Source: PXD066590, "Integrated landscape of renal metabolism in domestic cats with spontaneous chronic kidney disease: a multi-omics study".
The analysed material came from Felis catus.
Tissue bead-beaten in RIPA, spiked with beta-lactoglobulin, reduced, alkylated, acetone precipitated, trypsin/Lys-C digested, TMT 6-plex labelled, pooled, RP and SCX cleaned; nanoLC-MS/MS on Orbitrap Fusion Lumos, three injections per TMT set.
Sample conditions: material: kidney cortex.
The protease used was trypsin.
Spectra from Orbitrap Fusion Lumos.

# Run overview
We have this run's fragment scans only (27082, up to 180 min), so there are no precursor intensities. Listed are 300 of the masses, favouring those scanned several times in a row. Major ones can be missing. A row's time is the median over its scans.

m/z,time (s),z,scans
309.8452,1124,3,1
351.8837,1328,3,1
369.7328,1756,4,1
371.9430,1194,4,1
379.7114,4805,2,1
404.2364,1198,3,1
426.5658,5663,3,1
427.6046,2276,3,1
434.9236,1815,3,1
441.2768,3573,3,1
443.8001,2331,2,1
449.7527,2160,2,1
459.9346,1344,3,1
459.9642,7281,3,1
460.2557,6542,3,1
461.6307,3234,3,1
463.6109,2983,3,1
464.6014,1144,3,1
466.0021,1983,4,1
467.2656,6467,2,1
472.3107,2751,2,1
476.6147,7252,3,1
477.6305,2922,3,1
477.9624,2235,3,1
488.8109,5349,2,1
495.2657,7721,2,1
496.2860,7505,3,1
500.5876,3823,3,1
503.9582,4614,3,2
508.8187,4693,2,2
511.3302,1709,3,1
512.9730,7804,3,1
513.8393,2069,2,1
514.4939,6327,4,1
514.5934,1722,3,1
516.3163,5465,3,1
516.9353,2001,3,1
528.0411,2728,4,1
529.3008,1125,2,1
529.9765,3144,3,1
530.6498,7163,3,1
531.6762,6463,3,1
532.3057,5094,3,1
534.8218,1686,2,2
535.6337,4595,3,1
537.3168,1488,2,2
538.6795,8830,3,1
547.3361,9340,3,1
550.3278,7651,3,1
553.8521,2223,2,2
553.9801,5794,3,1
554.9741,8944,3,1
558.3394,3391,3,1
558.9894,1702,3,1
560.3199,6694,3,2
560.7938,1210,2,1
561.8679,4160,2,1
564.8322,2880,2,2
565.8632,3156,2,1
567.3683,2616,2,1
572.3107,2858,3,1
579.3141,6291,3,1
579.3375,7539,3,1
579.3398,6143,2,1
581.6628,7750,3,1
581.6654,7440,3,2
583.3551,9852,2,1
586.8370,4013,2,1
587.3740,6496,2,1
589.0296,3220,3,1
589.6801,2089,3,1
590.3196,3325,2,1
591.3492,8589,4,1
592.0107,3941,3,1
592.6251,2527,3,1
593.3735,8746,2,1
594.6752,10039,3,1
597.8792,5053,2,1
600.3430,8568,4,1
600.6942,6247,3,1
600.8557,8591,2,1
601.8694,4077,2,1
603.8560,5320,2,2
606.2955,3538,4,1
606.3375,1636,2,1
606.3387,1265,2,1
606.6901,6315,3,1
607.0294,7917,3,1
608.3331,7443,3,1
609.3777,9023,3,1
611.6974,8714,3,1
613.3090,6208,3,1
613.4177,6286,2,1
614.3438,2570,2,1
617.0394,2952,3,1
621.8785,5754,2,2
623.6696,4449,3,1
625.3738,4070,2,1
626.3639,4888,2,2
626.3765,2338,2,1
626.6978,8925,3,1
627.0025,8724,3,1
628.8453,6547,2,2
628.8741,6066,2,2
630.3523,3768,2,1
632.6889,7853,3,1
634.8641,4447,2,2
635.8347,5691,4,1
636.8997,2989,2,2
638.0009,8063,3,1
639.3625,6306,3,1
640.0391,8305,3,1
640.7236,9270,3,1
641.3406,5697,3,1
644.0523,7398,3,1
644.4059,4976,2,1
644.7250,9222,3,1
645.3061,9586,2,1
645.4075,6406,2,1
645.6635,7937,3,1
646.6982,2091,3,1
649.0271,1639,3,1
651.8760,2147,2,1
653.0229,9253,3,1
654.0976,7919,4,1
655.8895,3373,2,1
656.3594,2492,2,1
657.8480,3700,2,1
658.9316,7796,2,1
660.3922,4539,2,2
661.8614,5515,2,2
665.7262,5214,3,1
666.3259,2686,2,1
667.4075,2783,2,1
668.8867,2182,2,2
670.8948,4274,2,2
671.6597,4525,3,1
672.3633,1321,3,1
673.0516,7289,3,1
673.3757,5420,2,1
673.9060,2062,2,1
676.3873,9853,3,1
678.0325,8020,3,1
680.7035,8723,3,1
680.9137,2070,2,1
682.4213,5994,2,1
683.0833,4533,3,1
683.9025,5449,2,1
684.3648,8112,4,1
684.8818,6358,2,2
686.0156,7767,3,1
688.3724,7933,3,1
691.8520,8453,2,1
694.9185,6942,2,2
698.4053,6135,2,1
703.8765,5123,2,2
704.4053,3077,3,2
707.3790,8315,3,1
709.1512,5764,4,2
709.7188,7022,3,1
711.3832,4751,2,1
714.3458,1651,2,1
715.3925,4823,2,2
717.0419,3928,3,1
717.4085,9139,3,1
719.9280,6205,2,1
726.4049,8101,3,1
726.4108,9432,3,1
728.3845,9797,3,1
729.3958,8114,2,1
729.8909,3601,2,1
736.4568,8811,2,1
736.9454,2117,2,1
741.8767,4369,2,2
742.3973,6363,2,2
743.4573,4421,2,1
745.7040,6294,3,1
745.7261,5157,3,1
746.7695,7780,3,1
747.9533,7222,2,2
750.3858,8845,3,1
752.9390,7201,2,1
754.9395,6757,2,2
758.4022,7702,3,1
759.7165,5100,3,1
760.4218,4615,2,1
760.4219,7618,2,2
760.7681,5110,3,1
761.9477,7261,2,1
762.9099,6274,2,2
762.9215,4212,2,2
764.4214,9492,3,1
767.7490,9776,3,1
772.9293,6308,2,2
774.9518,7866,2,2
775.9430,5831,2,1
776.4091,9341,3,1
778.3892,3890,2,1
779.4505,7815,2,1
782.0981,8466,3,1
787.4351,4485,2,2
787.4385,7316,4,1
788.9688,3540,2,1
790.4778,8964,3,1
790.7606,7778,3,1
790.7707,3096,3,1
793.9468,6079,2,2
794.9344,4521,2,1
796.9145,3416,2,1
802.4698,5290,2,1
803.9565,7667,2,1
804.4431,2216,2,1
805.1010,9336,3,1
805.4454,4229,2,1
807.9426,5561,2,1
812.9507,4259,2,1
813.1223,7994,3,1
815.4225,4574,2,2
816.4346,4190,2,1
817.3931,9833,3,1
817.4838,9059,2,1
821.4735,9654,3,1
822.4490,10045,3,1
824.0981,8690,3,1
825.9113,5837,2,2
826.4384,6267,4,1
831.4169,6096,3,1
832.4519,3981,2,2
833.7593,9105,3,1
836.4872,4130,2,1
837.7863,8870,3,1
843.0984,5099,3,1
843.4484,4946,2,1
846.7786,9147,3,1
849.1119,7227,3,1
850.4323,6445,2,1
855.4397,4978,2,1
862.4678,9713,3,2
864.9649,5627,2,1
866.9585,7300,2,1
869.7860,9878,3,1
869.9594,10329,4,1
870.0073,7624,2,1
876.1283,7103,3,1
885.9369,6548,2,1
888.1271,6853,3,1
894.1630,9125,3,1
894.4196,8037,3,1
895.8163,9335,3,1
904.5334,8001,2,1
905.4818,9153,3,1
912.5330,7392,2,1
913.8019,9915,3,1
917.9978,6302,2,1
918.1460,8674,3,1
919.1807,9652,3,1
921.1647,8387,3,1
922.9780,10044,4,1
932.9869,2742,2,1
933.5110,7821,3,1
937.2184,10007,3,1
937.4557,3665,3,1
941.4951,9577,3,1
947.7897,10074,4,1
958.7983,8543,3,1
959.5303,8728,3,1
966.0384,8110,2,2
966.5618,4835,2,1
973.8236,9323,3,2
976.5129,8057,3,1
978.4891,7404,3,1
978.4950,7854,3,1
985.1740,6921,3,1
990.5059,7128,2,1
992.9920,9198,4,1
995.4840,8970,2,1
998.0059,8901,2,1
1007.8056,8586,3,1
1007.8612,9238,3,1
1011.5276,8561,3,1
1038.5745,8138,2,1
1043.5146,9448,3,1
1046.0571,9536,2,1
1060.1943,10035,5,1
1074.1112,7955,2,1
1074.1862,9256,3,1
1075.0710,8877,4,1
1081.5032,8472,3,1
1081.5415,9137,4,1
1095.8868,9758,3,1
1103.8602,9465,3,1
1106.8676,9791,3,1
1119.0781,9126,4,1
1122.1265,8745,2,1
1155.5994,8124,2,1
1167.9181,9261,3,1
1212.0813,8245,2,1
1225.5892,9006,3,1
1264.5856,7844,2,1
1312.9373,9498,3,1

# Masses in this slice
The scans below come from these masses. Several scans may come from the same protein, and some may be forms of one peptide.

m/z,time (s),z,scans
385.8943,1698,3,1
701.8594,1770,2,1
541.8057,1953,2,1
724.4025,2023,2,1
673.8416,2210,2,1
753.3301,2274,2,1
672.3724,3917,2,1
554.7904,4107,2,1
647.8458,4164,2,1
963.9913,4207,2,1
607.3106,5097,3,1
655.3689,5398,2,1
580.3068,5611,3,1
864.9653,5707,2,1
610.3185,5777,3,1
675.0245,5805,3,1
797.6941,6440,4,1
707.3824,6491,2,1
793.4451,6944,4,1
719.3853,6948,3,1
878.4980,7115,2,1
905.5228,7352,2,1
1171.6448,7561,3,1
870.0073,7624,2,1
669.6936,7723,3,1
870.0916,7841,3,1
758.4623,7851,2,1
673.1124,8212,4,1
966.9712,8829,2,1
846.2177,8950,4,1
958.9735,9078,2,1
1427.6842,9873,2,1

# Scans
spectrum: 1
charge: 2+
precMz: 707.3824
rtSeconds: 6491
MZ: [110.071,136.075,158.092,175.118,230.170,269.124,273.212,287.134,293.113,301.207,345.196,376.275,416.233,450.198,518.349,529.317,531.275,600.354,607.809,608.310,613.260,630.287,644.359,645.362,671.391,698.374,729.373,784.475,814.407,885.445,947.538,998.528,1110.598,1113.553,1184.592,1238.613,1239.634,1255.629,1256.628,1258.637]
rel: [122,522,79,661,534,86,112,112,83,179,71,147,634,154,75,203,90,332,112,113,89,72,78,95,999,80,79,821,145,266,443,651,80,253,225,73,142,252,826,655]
Plausible peptides: {"(tmt)-ADLAAIYYER": "almost certain"}
Ions assigned:
ion	m/z
imm. Y	136.075
y1-NH3	158.092
y1	175.118
whole tag	230.170
a1	273.212
y2-NH3	287.134
int(YE)	293.113
b1	301.207
b2	416.233
y3-NH3	450.198
b3	529.317
b4	600.354
y4-NH3	613.260
y4	630.287
b5	671.391
prec-H2O^2+	698.374
b6	784.475
y6	814.407
y7	885.445
b7	947.538
y8	998.528
b8	1110.598
y9	1113.553
b9	1239.634

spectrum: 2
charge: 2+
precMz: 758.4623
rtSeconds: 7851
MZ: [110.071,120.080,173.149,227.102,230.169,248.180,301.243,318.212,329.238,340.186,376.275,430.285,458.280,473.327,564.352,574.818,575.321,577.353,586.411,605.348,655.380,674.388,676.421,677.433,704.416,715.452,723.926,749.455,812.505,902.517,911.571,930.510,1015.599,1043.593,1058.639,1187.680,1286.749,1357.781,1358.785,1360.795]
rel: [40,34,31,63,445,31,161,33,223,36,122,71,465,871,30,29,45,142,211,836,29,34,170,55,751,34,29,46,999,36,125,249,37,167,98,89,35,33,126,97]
Plausible peptides: {"(tmt)-VEFVPELPK(tmt)": "almost certain"}
Ions assigned:
ion	m/z
imm. F	120.080
int(PE)	227.102
whole tag	230.169
a1	301.243
b1	329.238
int(PEL)	340.186
y1	376.275
a2	430.285
b2	458.280
y2	473.327
a3	577.353
y3	586.411
b3	605.348
a4	676.421
b4	704.416
y4	715.452
prec-H2O^2+	749.455
y5	812.505
a6	902.517
y6	911.571
b6	930.510
a7	1015.599
b7	1043.593
y7	1058.639
y8	1187.680

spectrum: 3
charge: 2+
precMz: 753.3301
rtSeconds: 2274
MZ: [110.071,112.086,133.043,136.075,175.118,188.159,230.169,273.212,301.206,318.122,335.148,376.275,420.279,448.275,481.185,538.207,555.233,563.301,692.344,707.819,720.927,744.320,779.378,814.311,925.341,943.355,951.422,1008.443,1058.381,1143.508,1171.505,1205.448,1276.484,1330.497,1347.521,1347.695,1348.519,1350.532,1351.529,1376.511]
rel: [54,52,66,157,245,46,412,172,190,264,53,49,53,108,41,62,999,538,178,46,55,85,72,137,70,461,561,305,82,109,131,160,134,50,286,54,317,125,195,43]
Plausible peptides: {"(tmt)-AFDESGDGYC(cam)R": "almost certain"}
Ions assigned:
ion	m/z
imm. R-NH3	112.086
imm. C(cam)	133.043
imm. Y	136.075
y1	175.118
whole tag	230.169
a1	273.212
b1	301.206
y2-NH3	318.122
y2	335.148
a2	420.279
b2	448.275
y3-NH3	481.185
y4-NH3	538.207
y4	555.233
b3	563.301
b4	692.344
prec-H2O^2+	744.320
b5	779.378
y7	814.311
y8-H2O	925.341
y8	943.355
b7	951.422
b8	1008.443
y9	1058.381
a9	1143.508
b9	1171.505
y10	1205.448

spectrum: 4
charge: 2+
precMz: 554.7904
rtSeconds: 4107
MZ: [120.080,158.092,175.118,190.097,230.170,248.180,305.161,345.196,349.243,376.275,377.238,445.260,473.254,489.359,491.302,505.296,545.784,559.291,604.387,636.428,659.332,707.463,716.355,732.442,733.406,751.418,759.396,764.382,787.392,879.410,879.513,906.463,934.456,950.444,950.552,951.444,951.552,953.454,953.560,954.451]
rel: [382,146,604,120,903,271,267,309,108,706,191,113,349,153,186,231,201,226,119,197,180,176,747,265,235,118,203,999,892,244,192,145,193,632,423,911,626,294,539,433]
Plausible peptides: {"(tmt)-DGAWGAFR": "almost certain"}
Ions assigned:
ion	m/z
imm. F	120.080
y1-NH3	158.092
y1	175.118
whole tag	230.170
y2-NH3	305.161
b1	345.196
a3	445.260
b3	473.254
prec-H2O^2+	545.784
b4	659.332
b5	716.355
a6	759.396
y7	764.382
b6	787.392
a7	906.463
b7	934.456

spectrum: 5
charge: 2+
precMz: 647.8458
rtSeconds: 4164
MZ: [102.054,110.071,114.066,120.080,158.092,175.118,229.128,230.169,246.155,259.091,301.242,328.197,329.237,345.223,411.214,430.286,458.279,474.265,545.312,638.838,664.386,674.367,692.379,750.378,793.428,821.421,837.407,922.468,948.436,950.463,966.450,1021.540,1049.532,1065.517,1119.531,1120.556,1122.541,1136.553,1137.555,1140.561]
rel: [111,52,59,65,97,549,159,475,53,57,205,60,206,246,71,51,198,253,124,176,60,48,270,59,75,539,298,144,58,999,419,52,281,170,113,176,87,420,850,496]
Plausible peptides: {"(tmt)-VESFEEVAR": "almost certain"}
Ions assigned:
ion	m/z
imm. E	102.054
imm. F	120.080
y1-NH3	158.092
y1	175.118
y2-NH3	229.128
whole tag	230.169
y2	246.155
int(EE)	259.091
a1	301.242
y3-NH3	328.197
b1	329.237
y3	345.223
a2	430.286
b2	458.279
y4	474.265
b3	545.312
prec-H2O^2+	638.838
a4	664.386
b4-H2O	674.367
b4	692.379
y6	750.378
a5	793.428
b5	821.421
y7	837.407
a6	922.468
y8-H2O	948.436
b6	950.463
y8	966.450
a7	1021.540
b7	1049.532

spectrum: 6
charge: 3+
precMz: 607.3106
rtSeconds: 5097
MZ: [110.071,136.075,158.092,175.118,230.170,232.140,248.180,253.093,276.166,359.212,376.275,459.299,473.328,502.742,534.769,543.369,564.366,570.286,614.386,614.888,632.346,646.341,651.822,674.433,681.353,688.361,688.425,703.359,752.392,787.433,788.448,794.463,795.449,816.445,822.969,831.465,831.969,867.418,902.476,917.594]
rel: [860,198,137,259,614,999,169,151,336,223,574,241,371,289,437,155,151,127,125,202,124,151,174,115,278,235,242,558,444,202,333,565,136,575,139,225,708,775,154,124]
Plausible peptides: {"(tmt)-EWTGLHDAYLETR": "almost certain"}
Ions assigned:
ion	m/z
imm. H	110.071
imm. Y	136.075
y1-NH3	158.092
y1	175.118
whole tag	230.170
int(HD)	253.093
y2	276.166
b1	359.212
y8^2+	502.742
b7^2+	534.769
b8^2+	570.286
b3	646.341
b9^2+	651.822
y5	681.353
b4	703.359
y6	752.392
a5	788.448
b5	816.445
y7	867.418

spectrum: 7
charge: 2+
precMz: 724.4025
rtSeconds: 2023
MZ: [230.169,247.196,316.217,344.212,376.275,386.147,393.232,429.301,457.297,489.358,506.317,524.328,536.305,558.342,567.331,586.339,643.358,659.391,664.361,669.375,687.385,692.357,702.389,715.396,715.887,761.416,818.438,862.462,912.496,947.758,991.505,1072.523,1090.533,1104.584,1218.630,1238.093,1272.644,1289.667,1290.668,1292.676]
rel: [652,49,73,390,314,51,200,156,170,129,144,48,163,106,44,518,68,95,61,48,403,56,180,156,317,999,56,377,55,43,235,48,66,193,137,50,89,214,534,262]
Plausible peptides: {"(tmt)-NLETPQC(cam)K(tmt)": "almost certain"}
Ions assigned:
ion	m/z
whole tag	230.169
a1	316.217
b1	344.212
y1	376.275
int(PQC(cam))	386.147
a2	429.301
b2	457.297
y2	536.305
a3	558.342
b3	586.339
a4	659.391
y3	664.361
b4-H2O	669.375
b4	687.385
prec-H2O^2+	715.396
prec-NH3^2+	715.887
y4	761.416
y5	862.462
b6	912.496
y6	991.505
b7	1072.523
y7	1104.584

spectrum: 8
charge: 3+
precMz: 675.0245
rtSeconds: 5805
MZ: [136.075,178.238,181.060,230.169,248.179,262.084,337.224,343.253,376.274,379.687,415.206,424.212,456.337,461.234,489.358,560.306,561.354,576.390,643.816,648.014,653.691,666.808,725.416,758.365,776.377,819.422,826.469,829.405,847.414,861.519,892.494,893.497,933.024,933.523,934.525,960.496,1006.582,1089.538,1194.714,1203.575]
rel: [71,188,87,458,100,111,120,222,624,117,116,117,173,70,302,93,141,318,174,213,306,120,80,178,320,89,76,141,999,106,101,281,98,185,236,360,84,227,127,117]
Plausible peptides: {"(tmt)-AC(cam)VDTALENM(ox)PSLK(tmt)": "almost certain"}
Ions assigned:
ion	m/z
whole tag	230.169
int(NM(ox))	262.084
y4^2+	337.224
y1	376.274
b2	461.234
y2	489.358
b3	560.306
y3	576.390
prec-CH4SO^3+	653.691
b5-H2O	758.365
b5	776.377
a6	819.422
b6-H2O	829.405
b6	847.414
y6	934.525
b7	960.496
b8	1089.538
b9	1203.575

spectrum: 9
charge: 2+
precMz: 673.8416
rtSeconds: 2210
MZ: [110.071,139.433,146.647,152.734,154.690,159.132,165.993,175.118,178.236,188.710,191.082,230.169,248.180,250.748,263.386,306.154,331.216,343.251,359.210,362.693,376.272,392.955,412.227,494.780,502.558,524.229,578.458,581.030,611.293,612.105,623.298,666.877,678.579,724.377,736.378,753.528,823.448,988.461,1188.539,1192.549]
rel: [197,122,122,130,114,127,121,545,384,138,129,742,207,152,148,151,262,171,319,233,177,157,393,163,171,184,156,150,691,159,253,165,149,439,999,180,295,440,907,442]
Plausible peptides: {"(tmt)-EHDLVMSMR": "almost certain"}
Ions assigned:
ion	m/z
imm. H	110.071
y1	175.118
whole tag	230.169
y2	306.154
a1	331.216
b1	359.210
b4^2+	362.693
b5^2+	412.227
y4	524.229
b3	611.293
y5	623.298
b4	724.377
y6	736.378
b5	823.448
y8	988.461

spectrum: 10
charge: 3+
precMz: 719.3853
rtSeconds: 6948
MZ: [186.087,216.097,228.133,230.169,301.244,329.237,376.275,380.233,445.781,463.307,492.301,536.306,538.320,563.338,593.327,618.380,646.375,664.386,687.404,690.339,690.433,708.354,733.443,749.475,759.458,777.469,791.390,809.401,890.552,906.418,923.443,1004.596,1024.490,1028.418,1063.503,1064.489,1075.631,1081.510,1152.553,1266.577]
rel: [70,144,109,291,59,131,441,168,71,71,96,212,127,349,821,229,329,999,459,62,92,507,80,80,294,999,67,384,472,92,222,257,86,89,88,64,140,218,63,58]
Plausible peptides: {"(tmt)-VYATILNAGTNTDGC(cam)K(tmt)": "almost certain"}
Ions assigned:
ion	m/z
int(NA)	186.087
int(TN)	216.097
int(LN)	228.133
whole tag	230.169
a1	301.244
b1	329.237
y1	376.275
b2	492.301
y2	536.306
b3	563.338
y3	593.327
b4-H2O	646.375
b4	664.386
y11^2+	690.339
y4	708.354
a5	749.475
b5-H2O	759.458
b5	777.469
y5-H2O	791.390
y5	809.401
b6	890.552
y6-NH3	906.418
y6	923.443
b7	1004.596
y7	1024.490
y8-H2O	1063.503
y8-NH3	1064.489
b8	1075.631
y8	1081.510
y9	1152.553

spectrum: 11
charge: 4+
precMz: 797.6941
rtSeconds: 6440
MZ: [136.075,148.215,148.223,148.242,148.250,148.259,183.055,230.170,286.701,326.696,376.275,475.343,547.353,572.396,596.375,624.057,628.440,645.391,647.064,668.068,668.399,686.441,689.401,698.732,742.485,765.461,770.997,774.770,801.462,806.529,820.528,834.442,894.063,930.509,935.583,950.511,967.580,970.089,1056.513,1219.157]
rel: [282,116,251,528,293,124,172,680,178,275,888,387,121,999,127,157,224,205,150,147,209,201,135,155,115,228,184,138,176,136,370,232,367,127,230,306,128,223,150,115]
Plausible peptides: {"(tmt)-IK(tmt)PTK(tmt)PMGVFM(ox)C(cam)YEDNPVK(tmt) picked at isotope +1": "almost certain"}
Ions assigned:
ion	m/z
imm. Y	136.075
whole tag	230.170
y3^2+	286.701
y1	376.275
y2	475.343
b9^3+	547.353
y3	572.396
b10^3+	596.375
b5^2+	628.440
b11^3+	645.391
y4	686.441
b12^3+	698.732
b7^2+	742.485
b8^2+	770.997
y5	801.462
b9^2+	820.528
b15^3+	834.442
b10^2+	894.063
y6	930.509
b11^2+	967.580

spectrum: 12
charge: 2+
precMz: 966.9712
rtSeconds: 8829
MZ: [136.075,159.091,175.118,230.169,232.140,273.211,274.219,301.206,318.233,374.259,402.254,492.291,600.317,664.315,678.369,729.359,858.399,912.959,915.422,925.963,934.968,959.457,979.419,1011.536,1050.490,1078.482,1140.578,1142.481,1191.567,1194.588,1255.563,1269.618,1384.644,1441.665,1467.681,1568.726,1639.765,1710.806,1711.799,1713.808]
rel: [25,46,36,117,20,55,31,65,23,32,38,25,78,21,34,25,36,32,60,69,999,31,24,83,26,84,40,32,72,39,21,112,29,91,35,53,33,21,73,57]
Plausible peptides: {"(tmt)-ATM(ox)DEEGYIWFLGR": "almost certain"}
Ions assigned:
ion	m/z
imm. Y	136.075
imm. W	159.091
y1	175.118
whole tag	230.169
y2	232.140
a1	273.211
b1	301.206
a2	374.259
b2	402.254
y4	492.291
b4-CH4SO	600.317
b4	664.315
y5	678.369
b5-CH4SO	729.359
b6-CH4SO	858.399
b7-CH4SO	915.422
prec-CH4SO^2+	934.968
b7	979.419
y8	1011.536
b8-CH4SO	1078.482
y9	1140.578
b8	1142.481
b9-CH4SO	1191.567
b9	1255.563
y10	1269.618
y11	1384.644
y12-CH4SO	1467.681
y13-CH4SO	1568.726

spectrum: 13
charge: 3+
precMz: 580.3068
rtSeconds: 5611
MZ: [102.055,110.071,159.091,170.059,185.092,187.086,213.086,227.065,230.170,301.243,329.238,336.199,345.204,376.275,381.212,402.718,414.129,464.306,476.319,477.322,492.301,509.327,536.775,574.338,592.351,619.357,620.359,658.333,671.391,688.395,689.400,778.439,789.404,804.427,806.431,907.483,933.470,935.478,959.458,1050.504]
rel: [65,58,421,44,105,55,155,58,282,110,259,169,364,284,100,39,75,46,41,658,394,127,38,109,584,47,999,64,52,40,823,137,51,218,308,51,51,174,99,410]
Plausible peptides: {"(tmt)-VYQWEDPDTK(tmt)": "almost certain"}
Ions assigned:
ion	m/z
imm. E	102.055
imm. W	159.091
int(DP-CO)	185.092
int(DP)	213.086
whole tag	230.170
a1	301.243
b1	329.238
y4-H2O^2+	336.199
y4^2+	345.204
y1	376.275
y5^2+	402.718
a2	464.306
y2	477.322
b2	492.301
y3-H2O	574.338
y3	592.351
b3	620.359
y4-H2O	671.391
y4	689.400
a4	778.439
b4-NH3	789.404
y5	804.427
b4	806.431
a5	907.483
y6	933.470
b5	935.478
b6	1050.504

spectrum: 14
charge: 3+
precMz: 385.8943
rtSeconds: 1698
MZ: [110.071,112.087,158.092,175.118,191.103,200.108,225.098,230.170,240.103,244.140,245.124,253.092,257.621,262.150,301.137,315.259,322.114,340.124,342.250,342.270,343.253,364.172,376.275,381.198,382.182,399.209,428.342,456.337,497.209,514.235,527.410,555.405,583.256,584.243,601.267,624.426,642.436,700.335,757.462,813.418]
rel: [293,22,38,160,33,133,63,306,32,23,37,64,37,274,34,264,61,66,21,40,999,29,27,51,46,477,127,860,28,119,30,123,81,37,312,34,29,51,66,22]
Plausible peptides: {"(tmt)-LLVSDHSR": "almost certain"}
Ions assigned:
ion	m/z
imm. H	110.071
imm. R-NH3	112.087
y1-NH3	158.092
y1	175.118
y3-H2O^2+	191.103
y3^2+	200.108
int(HS)	225.098
whole tag	230.170
y2-H2O	244.140
y2-NH3	245.124
int(DH)	253.092
y4^2+	257.621
y2	262.150
y5^2+	301.137
a1	315.259
int(SDH-H2O)	322.114
int(SDH)	340.124
b1	343.253
y3-H2O	381.198
y3-NH3	382.182
y3	399.209
a2	428.342
b2	456.337
y4-NH3	497.209
y4	514.235
a3	527.410
b3	555.405
y5-H2O	583.256
y5-NH3	584.243
y5	601.267
b4-H2O	624.426
b4	642.436
y6	700.335
b5	757.462
y7	813.418

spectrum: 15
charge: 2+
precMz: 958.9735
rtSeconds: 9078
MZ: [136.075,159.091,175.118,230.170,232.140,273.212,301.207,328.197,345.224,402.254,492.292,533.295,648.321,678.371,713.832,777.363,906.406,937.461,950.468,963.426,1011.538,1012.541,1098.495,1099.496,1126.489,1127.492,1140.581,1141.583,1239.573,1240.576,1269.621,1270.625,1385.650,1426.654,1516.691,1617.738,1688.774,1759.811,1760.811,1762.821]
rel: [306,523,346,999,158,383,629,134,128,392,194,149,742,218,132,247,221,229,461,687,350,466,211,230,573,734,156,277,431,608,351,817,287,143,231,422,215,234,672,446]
Relative to scan 12, the neutral mass is about 16.00 Da lighter. Shared peaks include that scan's b2, y1, y2, y4, y5, y8, y9 and y10. Shifted by that mass: that scan's b4 to 648.321, b7 to 963.426, b8 to 1126.489, b9 to 1239.573.
Plausible peptides: {"(tmt)-ATMDEEGYIWFLGR": "almost certain"}
Ions assigned:
ion	m/z
imm. Y	136.075
imm. W	159.091
y1	175.118
whole tag	230.170
y2	232.140
a1	273.212
b1	301.207
y3-NH3	328.197
y3	345.224
b2	402.254
y4	492.292
b3	533.295
b4	648.321
y5	678.371
b5	777.363
b6	906.406
b7	963.426
y8	1011.538
a8	1098.495
a8 isotope	1099.496
b8	1126.489
b8 isotope	1127.492
y9	1140.581
b9	1239.573
b9 isotope	1240.576
y10	1269.621

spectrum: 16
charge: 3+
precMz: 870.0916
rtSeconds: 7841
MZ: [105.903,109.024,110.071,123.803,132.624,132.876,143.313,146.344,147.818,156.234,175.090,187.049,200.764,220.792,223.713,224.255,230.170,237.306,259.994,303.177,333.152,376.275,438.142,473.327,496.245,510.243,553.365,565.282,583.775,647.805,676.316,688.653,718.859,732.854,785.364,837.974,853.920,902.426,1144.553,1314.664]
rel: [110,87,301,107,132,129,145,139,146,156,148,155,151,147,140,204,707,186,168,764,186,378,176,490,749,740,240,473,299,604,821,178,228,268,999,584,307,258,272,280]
Plausible peptides: {"(tmt)-GYDYGPHFQGILEANLEGN(deam)AGR": "highly likely", "(tmt)-GYDYGPHFQGILEAN(deam)LEGNAGR": "less likely"}
Same sequence; the site is what is uncertain.
Ions assigned, taking the likeliest candidate:
ion	m/z
imm. H	110.071
whole tag	230.170
y3	303.177
int(FQG)	333.152
b7^2+	510.243
b3	565.282
b8^2+	583.775
b9^2+	647.805
b10^2+	676.316
b11^2+	732.854
b5	785.364
b13^2+	853.920
y9	902.426
y11	1144.553
y13	1314.664

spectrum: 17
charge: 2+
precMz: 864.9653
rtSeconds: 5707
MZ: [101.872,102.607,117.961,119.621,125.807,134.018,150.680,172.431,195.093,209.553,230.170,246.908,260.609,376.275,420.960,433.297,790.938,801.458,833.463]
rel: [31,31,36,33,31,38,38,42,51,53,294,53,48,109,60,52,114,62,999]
Plausible peptides: no confident match

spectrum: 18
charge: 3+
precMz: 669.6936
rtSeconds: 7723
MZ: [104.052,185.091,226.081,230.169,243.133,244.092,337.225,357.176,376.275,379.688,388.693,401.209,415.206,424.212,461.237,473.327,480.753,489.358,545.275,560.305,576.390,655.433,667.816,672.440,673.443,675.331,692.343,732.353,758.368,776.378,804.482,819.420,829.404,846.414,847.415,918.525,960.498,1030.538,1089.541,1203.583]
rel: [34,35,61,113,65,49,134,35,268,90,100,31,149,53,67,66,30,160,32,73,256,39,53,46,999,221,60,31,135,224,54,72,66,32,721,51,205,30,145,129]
Against scan 8, the neutral mass is about 15.99 Da lighter. Recurring here: scan 8's b6, b7, b8, b9, y1, y2, y3 and y4^2+. Moved by the same mass: that scan's y6 to 918.525.
Plausible peptides: {"(tmt)-AC(cam)VDTALENMPSLK(tmt)": "almost certain"}
Ions assigned:
ion	m/z
imm. M	104.052
int(PS)	185.091
int(EN-H2O)	226.081
whole tag	230.169
int(LE)	243.133
int(EN)	244.092
y4^2+	337.225
int(LEN)	357.176
y1	376.275
b2	461.237
y2	489.358
b3	560.305
y3	576.390
y4-H2O	655.433
y4	673.443
b4	675.331
b5-H2O	758.368
b5	776.378
y5	804.482
a6	819.420
b6-H2O	829.404
b6	847.415
y6	918.525
b7	960.498
y7-NH3	1030.538
b8	1089.541
b9	1203.583

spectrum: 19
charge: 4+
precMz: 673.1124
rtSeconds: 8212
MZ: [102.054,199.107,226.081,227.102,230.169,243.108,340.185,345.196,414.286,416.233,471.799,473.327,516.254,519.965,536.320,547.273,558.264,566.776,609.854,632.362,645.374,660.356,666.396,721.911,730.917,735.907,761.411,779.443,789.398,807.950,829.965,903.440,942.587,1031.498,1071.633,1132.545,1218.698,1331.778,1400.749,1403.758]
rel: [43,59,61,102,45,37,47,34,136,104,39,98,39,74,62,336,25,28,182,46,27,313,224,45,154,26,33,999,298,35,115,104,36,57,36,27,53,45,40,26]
Plausible peptides: {"(tmt)-DAMLENQTPELFEDVVRPK(tmt)": "almost certain"}
Ions assigned:
ion	m/z
imm. E	102.054
int(TP)	199.107
int(PE)	227.102
whole tag	230.169
int(NQ)	243.108
int(PEL)	340.185
b1	345.196
y5^2+	414.286
b2	416.233
y6^2+	471.799
y2	473.327
y11^3+	519.965
y7^2+	536.320
b3	547.273
y8^2+	609.854
a4	632.362
b4	660.356
y9^2+	666.396
y10-H2O^2+	721.911
y10^2+	730.917
y11^2+	779.443
b5	789.398
y12^2+	829.965
b6	903.440
y6	942.587
b7	1031.498
y7	1071.633
b8	1132.545
y8	1218.698
y9	1331.778

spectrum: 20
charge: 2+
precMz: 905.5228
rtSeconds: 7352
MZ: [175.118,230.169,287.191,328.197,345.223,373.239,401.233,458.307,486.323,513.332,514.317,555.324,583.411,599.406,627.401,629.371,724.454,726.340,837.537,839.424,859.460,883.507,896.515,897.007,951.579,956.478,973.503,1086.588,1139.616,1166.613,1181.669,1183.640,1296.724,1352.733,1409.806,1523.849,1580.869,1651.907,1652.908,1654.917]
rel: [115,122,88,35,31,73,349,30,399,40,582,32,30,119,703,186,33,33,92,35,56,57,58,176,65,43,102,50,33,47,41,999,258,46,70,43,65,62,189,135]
Plausible peptides: {"(tmt)-GNILPINTEGNIGIR": "almost certain"}
Ions assigned:
ion	m/z
y1	175.118
whole tag	230.169
b1	287.191
y3-NH3	328.197
y3	345.223
a2	373.239
b2	401.233
y4	458.307
a3	486.323
b3	514.317
y5-NH3	555.324
a4	599.406
b4	627.401
y6	629.371
b5	724.454
b6	837.537
y8	859.460
prec-H2O^2+	896.515
prec-NH3^2+	897.007
b7	951.579
y9-NH3	956.478
y9	973.503
y10	1086.588
y11-NH3	1166.613
b9	1181.669
y11	1183.640
y12	1296.724
b11	1352.733
y13	1409.806
y14	1523.849

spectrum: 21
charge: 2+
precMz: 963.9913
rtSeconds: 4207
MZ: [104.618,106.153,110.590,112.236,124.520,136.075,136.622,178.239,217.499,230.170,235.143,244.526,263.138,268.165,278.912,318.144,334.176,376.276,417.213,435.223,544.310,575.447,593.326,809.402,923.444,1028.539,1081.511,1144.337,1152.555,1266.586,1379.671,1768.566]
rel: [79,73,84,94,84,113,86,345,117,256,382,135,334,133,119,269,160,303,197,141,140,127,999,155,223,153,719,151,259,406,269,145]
Relative to scan 10, the neutral mass is about 229.17 Da lighter. The peaks in common include that scan's y1, y3, y5, y6, y8 and y9. Moved by the same mass: scan 10's b2 to 263.138, b3 to 334.176, b4 to 435.223.
Plausible peptides: {"VYATILNAGTNTDGC(cam)K(tmt)": "almost certain"}
Ions assigned:
ion	m/z
imm. Y	136.075
whole tag	230.170
a2	235.143
b2	263.138
b3	334.176
y1	376.276
b4-H2O	417.213
b4	435.223
y3	593.326
y5	809.402
y6	923.444
y8	1081.511
y9	1152.555
y10	1266.586
y11	1379.671

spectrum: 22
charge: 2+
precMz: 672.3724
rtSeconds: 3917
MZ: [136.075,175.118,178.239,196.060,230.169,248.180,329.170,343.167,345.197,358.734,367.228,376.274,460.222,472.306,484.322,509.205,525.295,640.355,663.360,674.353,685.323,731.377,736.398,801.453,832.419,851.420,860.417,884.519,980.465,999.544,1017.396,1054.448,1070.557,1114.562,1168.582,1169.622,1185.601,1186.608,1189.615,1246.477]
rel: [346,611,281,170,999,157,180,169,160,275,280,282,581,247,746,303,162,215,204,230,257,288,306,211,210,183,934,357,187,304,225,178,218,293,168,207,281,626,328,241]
Plausible peptides: {"(tmt)-DDITGEPLVR": "almost certain"}
Ions assigned:
ion	m/z
y1	175.118
whole tag	230.169
b1	345.197
b2	460.222
y4	484.322
prec-H2O^2+	663.360
b4	674.353
b5	731.377
a6	832.419
b6	860.417
y8	884.519
y9	999.544
b8	1070.557
b9	1169.622

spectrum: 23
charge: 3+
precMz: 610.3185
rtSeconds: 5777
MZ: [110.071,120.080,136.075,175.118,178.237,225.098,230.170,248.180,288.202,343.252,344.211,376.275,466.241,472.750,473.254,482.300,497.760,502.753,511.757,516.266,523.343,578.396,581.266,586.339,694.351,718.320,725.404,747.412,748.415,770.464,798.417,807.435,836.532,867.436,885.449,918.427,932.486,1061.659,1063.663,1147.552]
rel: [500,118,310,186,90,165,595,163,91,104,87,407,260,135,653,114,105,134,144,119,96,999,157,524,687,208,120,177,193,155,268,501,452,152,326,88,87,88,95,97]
Plausible peptides: {"(tmt)-NEIPN(deam)SHILDQYR": "almost certain"}
Ions assigned:
ion	m/z
imm. H	110.071
imm. Y	136.075
y1	175.118
int(SH)	225.098
whole tag	230.170
b1	344.211
y3	466.241
y7^2+	472.750
b2	473.254
b7-H2O^2+	502.753
b7^2+	511.757
y8^2+	516.266
y4	581.266
b3	586.339
y5	694.351
b5	798.417
y6	807.435
b6-H2O	867.436
b6	885.449

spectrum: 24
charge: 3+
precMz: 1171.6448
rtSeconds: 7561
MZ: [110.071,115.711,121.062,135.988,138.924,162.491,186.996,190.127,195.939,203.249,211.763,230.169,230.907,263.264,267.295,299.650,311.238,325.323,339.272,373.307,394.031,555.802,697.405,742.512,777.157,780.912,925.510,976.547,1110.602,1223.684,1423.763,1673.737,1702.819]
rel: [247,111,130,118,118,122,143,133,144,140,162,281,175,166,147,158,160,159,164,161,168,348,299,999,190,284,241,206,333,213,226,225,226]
Plausible peptides: {"(tmt)-IGPAEVENALAEHPAVAESAVVSSPDPIRK(tmt) picked at isotope +1": "about even"}
Ions assigned:
ion	m/z
imm. H	110.071
whole tag	230.169
b5	697.405
y4	742.512
b13^2+	780.912
b7	925.510
y17^2+	976.547
b9	1110.602
b10	1223.684
b12	1423.763

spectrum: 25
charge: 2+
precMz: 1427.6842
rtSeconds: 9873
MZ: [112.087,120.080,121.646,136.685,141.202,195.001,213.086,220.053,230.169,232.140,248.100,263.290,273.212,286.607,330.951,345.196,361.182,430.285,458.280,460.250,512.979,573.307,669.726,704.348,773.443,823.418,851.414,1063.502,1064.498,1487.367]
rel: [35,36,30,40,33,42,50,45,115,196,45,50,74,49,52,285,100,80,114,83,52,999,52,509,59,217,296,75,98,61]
Plausible peptides: {"(tmt)-DLDMFPDYSYGWFNTSLIVEGR": "highly likely"}
Ions assigned:
ion	m/z
imm. R-NH3	112.087
imm. F	120.080
int(PD)	213.086
whole tag	230.169
y2	232.140
b1	345.196
y3	361.182
a2	430.285
b2	458.280
y4	460.250
b3	573.307
b4	704.348
y7	773.443
a5	823.418
b5	851.414
b7	1063.502
b7 isotope	1064.498

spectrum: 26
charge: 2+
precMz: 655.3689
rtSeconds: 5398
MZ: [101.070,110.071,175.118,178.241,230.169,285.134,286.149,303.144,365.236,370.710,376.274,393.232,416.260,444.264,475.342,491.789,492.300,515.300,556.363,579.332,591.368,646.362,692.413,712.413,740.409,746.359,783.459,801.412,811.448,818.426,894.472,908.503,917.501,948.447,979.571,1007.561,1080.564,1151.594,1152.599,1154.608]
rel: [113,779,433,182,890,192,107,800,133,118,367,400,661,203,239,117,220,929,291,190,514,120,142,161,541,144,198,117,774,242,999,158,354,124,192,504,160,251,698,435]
Plausible peptides: {"(tmt)-YVSLSDLQR": "almost certain"}
Ions assigned:
ion	m/z
imm. Q	101.070
y1	175.118
whole tag	230.169
y2-NH3	286.149
a1	365.236
b1	393.232
y3	416.260
b2	492.300
b3	579.332
prec-H2O^2+	646.362
b4	692.413
y7-NH3	801.412
y7	818.426
b6	894.472
y8	917.501
b7	1007.561

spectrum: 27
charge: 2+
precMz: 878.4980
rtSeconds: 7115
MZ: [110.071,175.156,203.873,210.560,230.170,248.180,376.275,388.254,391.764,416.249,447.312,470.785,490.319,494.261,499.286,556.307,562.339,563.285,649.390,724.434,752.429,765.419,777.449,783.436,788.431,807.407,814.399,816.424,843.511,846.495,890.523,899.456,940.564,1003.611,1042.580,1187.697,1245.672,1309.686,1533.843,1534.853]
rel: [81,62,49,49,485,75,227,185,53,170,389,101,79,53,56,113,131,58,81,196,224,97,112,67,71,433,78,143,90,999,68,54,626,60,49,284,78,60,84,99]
Plausible peptides: {"(tmt)-WM(ox)GPVPPAIN(deam)AK(tmt)": "almost certain"}
Ions assigned:
ion	m/z
whole tag	230.170
y1	376.275
a1	388.254
b1	416.249
y2	447.312
y7^2+	470.785
int(PPAIN(deam))	494.261
b2-CH4SO	499.286
b3-CH4SO	556.307
y3	562.339
b2	563.285
b5-CH4SO	752.429
a5	788.431
b5	816.424
y6	843.511
prec-CH4SO^2+	846.495
y7	940.564
b10	1309.686

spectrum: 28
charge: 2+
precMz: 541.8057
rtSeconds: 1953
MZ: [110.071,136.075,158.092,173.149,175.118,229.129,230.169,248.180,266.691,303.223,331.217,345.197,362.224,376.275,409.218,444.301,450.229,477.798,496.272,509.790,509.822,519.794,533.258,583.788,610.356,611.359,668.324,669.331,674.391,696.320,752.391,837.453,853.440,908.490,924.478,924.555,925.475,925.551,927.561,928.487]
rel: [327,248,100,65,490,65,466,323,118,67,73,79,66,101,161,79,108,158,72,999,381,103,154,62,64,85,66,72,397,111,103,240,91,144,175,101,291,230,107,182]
Plausible peptides: {"(tmt)-TITEYAR": "highly likely"}
Ions assigned:
ion	m/z
imm. Y	136.075
y1-NH3	158.092
y1	175.118
y2-NH3	229.129
whole tag	230.169
a1	303.223
b1	331.217
y3	409.218
b2	444.301
b4	674.391
y6	752.391
b5	837.453
b6	908.490

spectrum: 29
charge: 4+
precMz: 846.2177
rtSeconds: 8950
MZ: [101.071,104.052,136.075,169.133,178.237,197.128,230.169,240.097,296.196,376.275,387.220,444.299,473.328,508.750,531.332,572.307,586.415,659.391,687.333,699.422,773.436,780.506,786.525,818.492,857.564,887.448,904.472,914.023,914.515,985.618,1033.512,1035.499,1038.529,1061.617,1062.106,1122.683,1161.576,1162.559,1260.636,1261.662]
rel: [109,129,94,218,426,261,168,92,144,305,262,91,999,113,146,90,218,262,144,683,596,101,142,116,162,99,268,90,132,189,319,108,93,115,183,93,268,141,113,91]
Plausible peptides: {"(tmt)-TLSQNMEQVPVVFEDVTLHQATVLPK(tmt)": "almost certain"}
Ions assigned:
ion	m/z
imm. Q	101.071
imm. M	104.052
int(VP-CO)	169.133
int(VP)	197.128
whole tag	230.169
int(VPV)	296.196
y1	376.275
b2	444.299
y2	473.328
b3	531.332
int(PVVFE)	572.307
y3	586.415
b4	659.391
int(PVVFED)	687.333
b5	773.436
y5	786.525
y6	857.564
b6-NH3	887.448
b6	904.472
y14^2+	914.023
y7	985.618
b7	1033.512
y17^2+	1061.617
y8	1122.683
b8	1161.576
b9	1260.636

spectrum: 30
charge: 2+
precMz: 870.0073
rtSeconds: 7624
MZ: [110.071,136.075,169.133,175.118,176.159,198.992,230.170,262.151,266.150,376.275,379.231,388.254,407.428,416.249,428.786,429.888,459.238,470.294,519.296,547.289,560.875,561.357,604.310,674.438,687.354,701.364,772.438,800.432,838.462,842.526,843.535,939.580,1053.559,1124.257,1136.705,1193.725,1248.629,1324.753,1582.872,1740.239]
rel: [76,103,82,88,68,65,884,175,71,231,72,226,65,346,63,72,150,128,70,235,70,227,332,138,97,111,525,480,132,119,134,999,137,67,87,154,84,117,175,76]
Plausible peptides: {"(tmt)-WMGPVPPAINAK(tmt)": "almost certain"}
Ions assigned:
ion	m/z
whole tag	230.170
int(PPA)	266.150
y1	376.275
int(PPAI)	379.231
a1	388.254
b1	416.249
y7^2+	470.294
a2	519.296
b2	547.289
y3	561.357
b3	604.310
y4	674.438
b4	701.364
a5	772.438
b5	800.432
y6	842.526
y7	939.580

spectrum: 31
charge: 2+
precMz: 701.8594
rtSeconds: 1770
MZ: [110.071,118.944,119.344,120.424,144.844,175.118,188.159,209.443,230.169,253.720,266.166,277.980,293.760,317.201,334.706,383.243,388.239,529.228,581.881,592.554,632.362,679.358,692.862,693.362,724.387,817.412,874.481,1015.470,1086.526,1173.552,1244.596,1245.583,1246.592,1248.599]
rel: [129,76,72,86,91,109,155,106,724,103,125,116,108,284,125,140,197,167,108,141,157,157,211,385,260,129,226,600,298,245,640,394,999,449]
Plausible peptides: {"(tmt)-SAPFIEC(cam)HGR": "almost certain"}
Ions assigned:
ion	m/z
imm. H	110.071
y1	175.118
whole tag	230.169
b1	317.201
b2	388.239
y4	529.228
b4	632.362
prec-H2O^2+	692.862
b6	874.481
y8	1015.470
y9	1086.526

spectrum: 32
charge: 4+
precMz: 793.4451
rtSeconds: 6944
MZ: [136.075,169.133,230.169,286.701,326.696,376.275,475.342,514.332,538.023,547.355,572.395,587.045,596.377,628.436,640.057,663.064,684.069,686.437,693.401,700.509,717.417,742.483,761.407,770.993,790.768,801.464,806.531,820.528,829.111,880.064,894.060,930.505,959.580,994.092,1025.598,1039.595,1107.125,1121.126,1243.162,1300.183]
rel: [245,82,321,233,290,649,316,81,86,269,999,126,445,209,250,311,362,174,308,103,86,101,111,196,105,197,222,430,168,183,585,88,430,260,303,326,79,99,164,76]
Plausible peptides: {"(tmt)-IK(tmt)PTK(tmt)PMGVFMC(cam)YEDNPVK(tmt)": "almost certain"}
Ions assigned:
ion	m/z
imm. Y	136.075
whole tag	230.169
y3^2+	286.701
y1	376.275
y2	475.342
b8^3+	514.332
b9^3+	547.355
y3	572.395
b10^3+	596.377
b5^2+	628.436
b11^3+	640.057
y4	686.437
b12^3+	693.401
b2	700.509
b7^2+	742.483
b8^2+	770.993
b14^3+	790.768
y5	801.464
b9^2+	820.528
b15^3+	829.111
b10^2+	894.060
y6	930.505
b11^2+	959.580
b12^2+	1039.595
b13^2+	1121.126
b15^2+	1243.162
b16^2+	1300.183

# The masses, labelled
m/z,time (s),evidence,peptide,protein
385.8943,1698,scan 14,(tmt)-LLVSDHSR,ACSM1
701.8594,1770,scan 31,(tmt)-SAPFIEC(cam)HGR,COL4A1
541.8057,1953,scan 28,(tmt)-TITEYAR,PYGL
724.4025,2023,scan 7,(tmt)-NLETPQC(cam)K(tmt),AK2
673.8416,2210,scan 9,(tmt)-EHDLVMSMR,FASN
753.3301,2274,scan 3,(tmt)-AFDESGDGYC(cam)R,FASN
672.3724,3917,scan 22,(tmt)-DDITGEPLVR,AK2
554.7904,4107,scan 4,(tmt)-DGAWGAFR,FASN
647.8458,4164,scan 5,(tmt)-VESFEEVAR,DAO
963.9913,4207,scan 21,VYATILNAGTNTDGC(cam)K(tmt),FASN
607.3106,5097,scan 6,(tmt)-EWTGLHDAYLETR,SMPD2
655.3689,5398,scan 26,(tmt)-YVSLSDLQR,ENPP6
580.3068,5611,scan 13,(tmt)-VYQWEDPDTK(tmt),FASN
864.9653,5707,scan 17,unknown,-
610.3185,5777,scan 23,(tmt)-NEIPN(deam)SHILDQYR,CBS
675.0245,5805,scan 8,(tmt)-AC(cam)VDTALENM(ox)PSLK(tmt),FASN
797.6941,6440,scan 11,(tmt)-IK(tmt)PTK(tmt)PMGVFM(ox)C(cam)YEDNPVK(tmt) picked at isotope +1,ACSM1
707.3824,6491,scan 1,(tmt)-ADLAAIYYER,ENPP6
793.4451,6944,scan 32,(tmt)-IK(tmt)PTK(tmt)PMGVFMC(cam)YEDNPVK(tmt),ACSM1
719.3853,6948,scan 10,(tmt)-VYATILNAGTNTDGC(cam)K(tmt),FASN
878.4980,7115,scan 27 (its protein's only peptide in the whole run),(tmt)-WM(ox)GPVPPAIN(deam)AK(tmt),GSTK1 (rests on one peptide)
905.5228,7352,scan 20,(tmt)-GNILPINTEGNIGIR,ACSM1
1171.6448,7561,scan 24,(tmt)-IGPAEVENALAEHPAVAESAVVSSPDPIRK(tmt) picked at isotope +1 (uncertain),"ACSM1, if the peptide is right"
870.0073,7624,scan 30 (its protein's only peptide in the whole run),(tmt)-WMGPVPPAINAK(tmt),GSTK1 (rests on one peptide)
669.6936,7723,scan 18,(tmt)-AC(cam)VDTALENMPSLK(tmt),FASN
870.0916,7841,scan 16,(tmt)-GYDYGPHFQGILEANLEGN(deam)AGR (site uncertain),FASN
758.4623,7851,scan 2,(tmt)-VEFVPELPK(tmt),ACSM1
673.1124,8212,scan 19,(tmt)-DAMLENQTPELFEDVVRPK(tmt),FASN
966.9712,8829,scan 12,(tmt)-ATM(ox)DEEGYIWFLGR,ACSM1
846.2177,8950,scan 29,(tmt)-TLSQNMEQVPVVFEDVTLHQATVLPK(tmt),FASN
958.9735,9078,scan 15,(tmt)-ATMDEEGYIWFLGR,ACSM1
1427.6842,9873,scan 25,(tmt)-DLDMFPDYSYGWFNTSLIVEGR,DAO

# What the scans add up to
- Scans 1 and 26: 2 peptides of glycerophosphocholine cholinephosphodiesterase (ENPP6, A0ABI7WY19). These scans cover residues 238-247 and 314-322 of its 496 residues.
- Scans 2, 11, 12, 14, 15, 20 and 32: 5 peptides of medium-chain acyl-CoA ligase (ACSM1, A0ABI7Z394). These scans cover residues 186-193, 405-438, 454-467 and 550-558 of its 577 residues. Scan 24 may belong here too.
- Scans 3, 4, 8, 9, 10, 13, 16, 18, 19, 21 and 29: 9 peptides of Fatty acid synthase (FASN, A0ABI7YDG3). These scans cover residues 367-377, 395-410, 1056-1081, 1112-1121, 1153-1174, 1381-1394, 1663-1670, 2132-2150 and 2325-2333 of its 2668 residues.
- Scans 5 and 25: 2 peptides of D-amino-acid oxidase (DAO, A0ABI8ACL7). These scans cover residues 121-142 and 164-172 of its 447 residues.
- Scans 7 and 22: 2 peptides of Adenylate kinase 2, mitochondrial (AK2, A0ABI8AP21). These scans cover residues 88-95 and 167-176 of its 302 residues.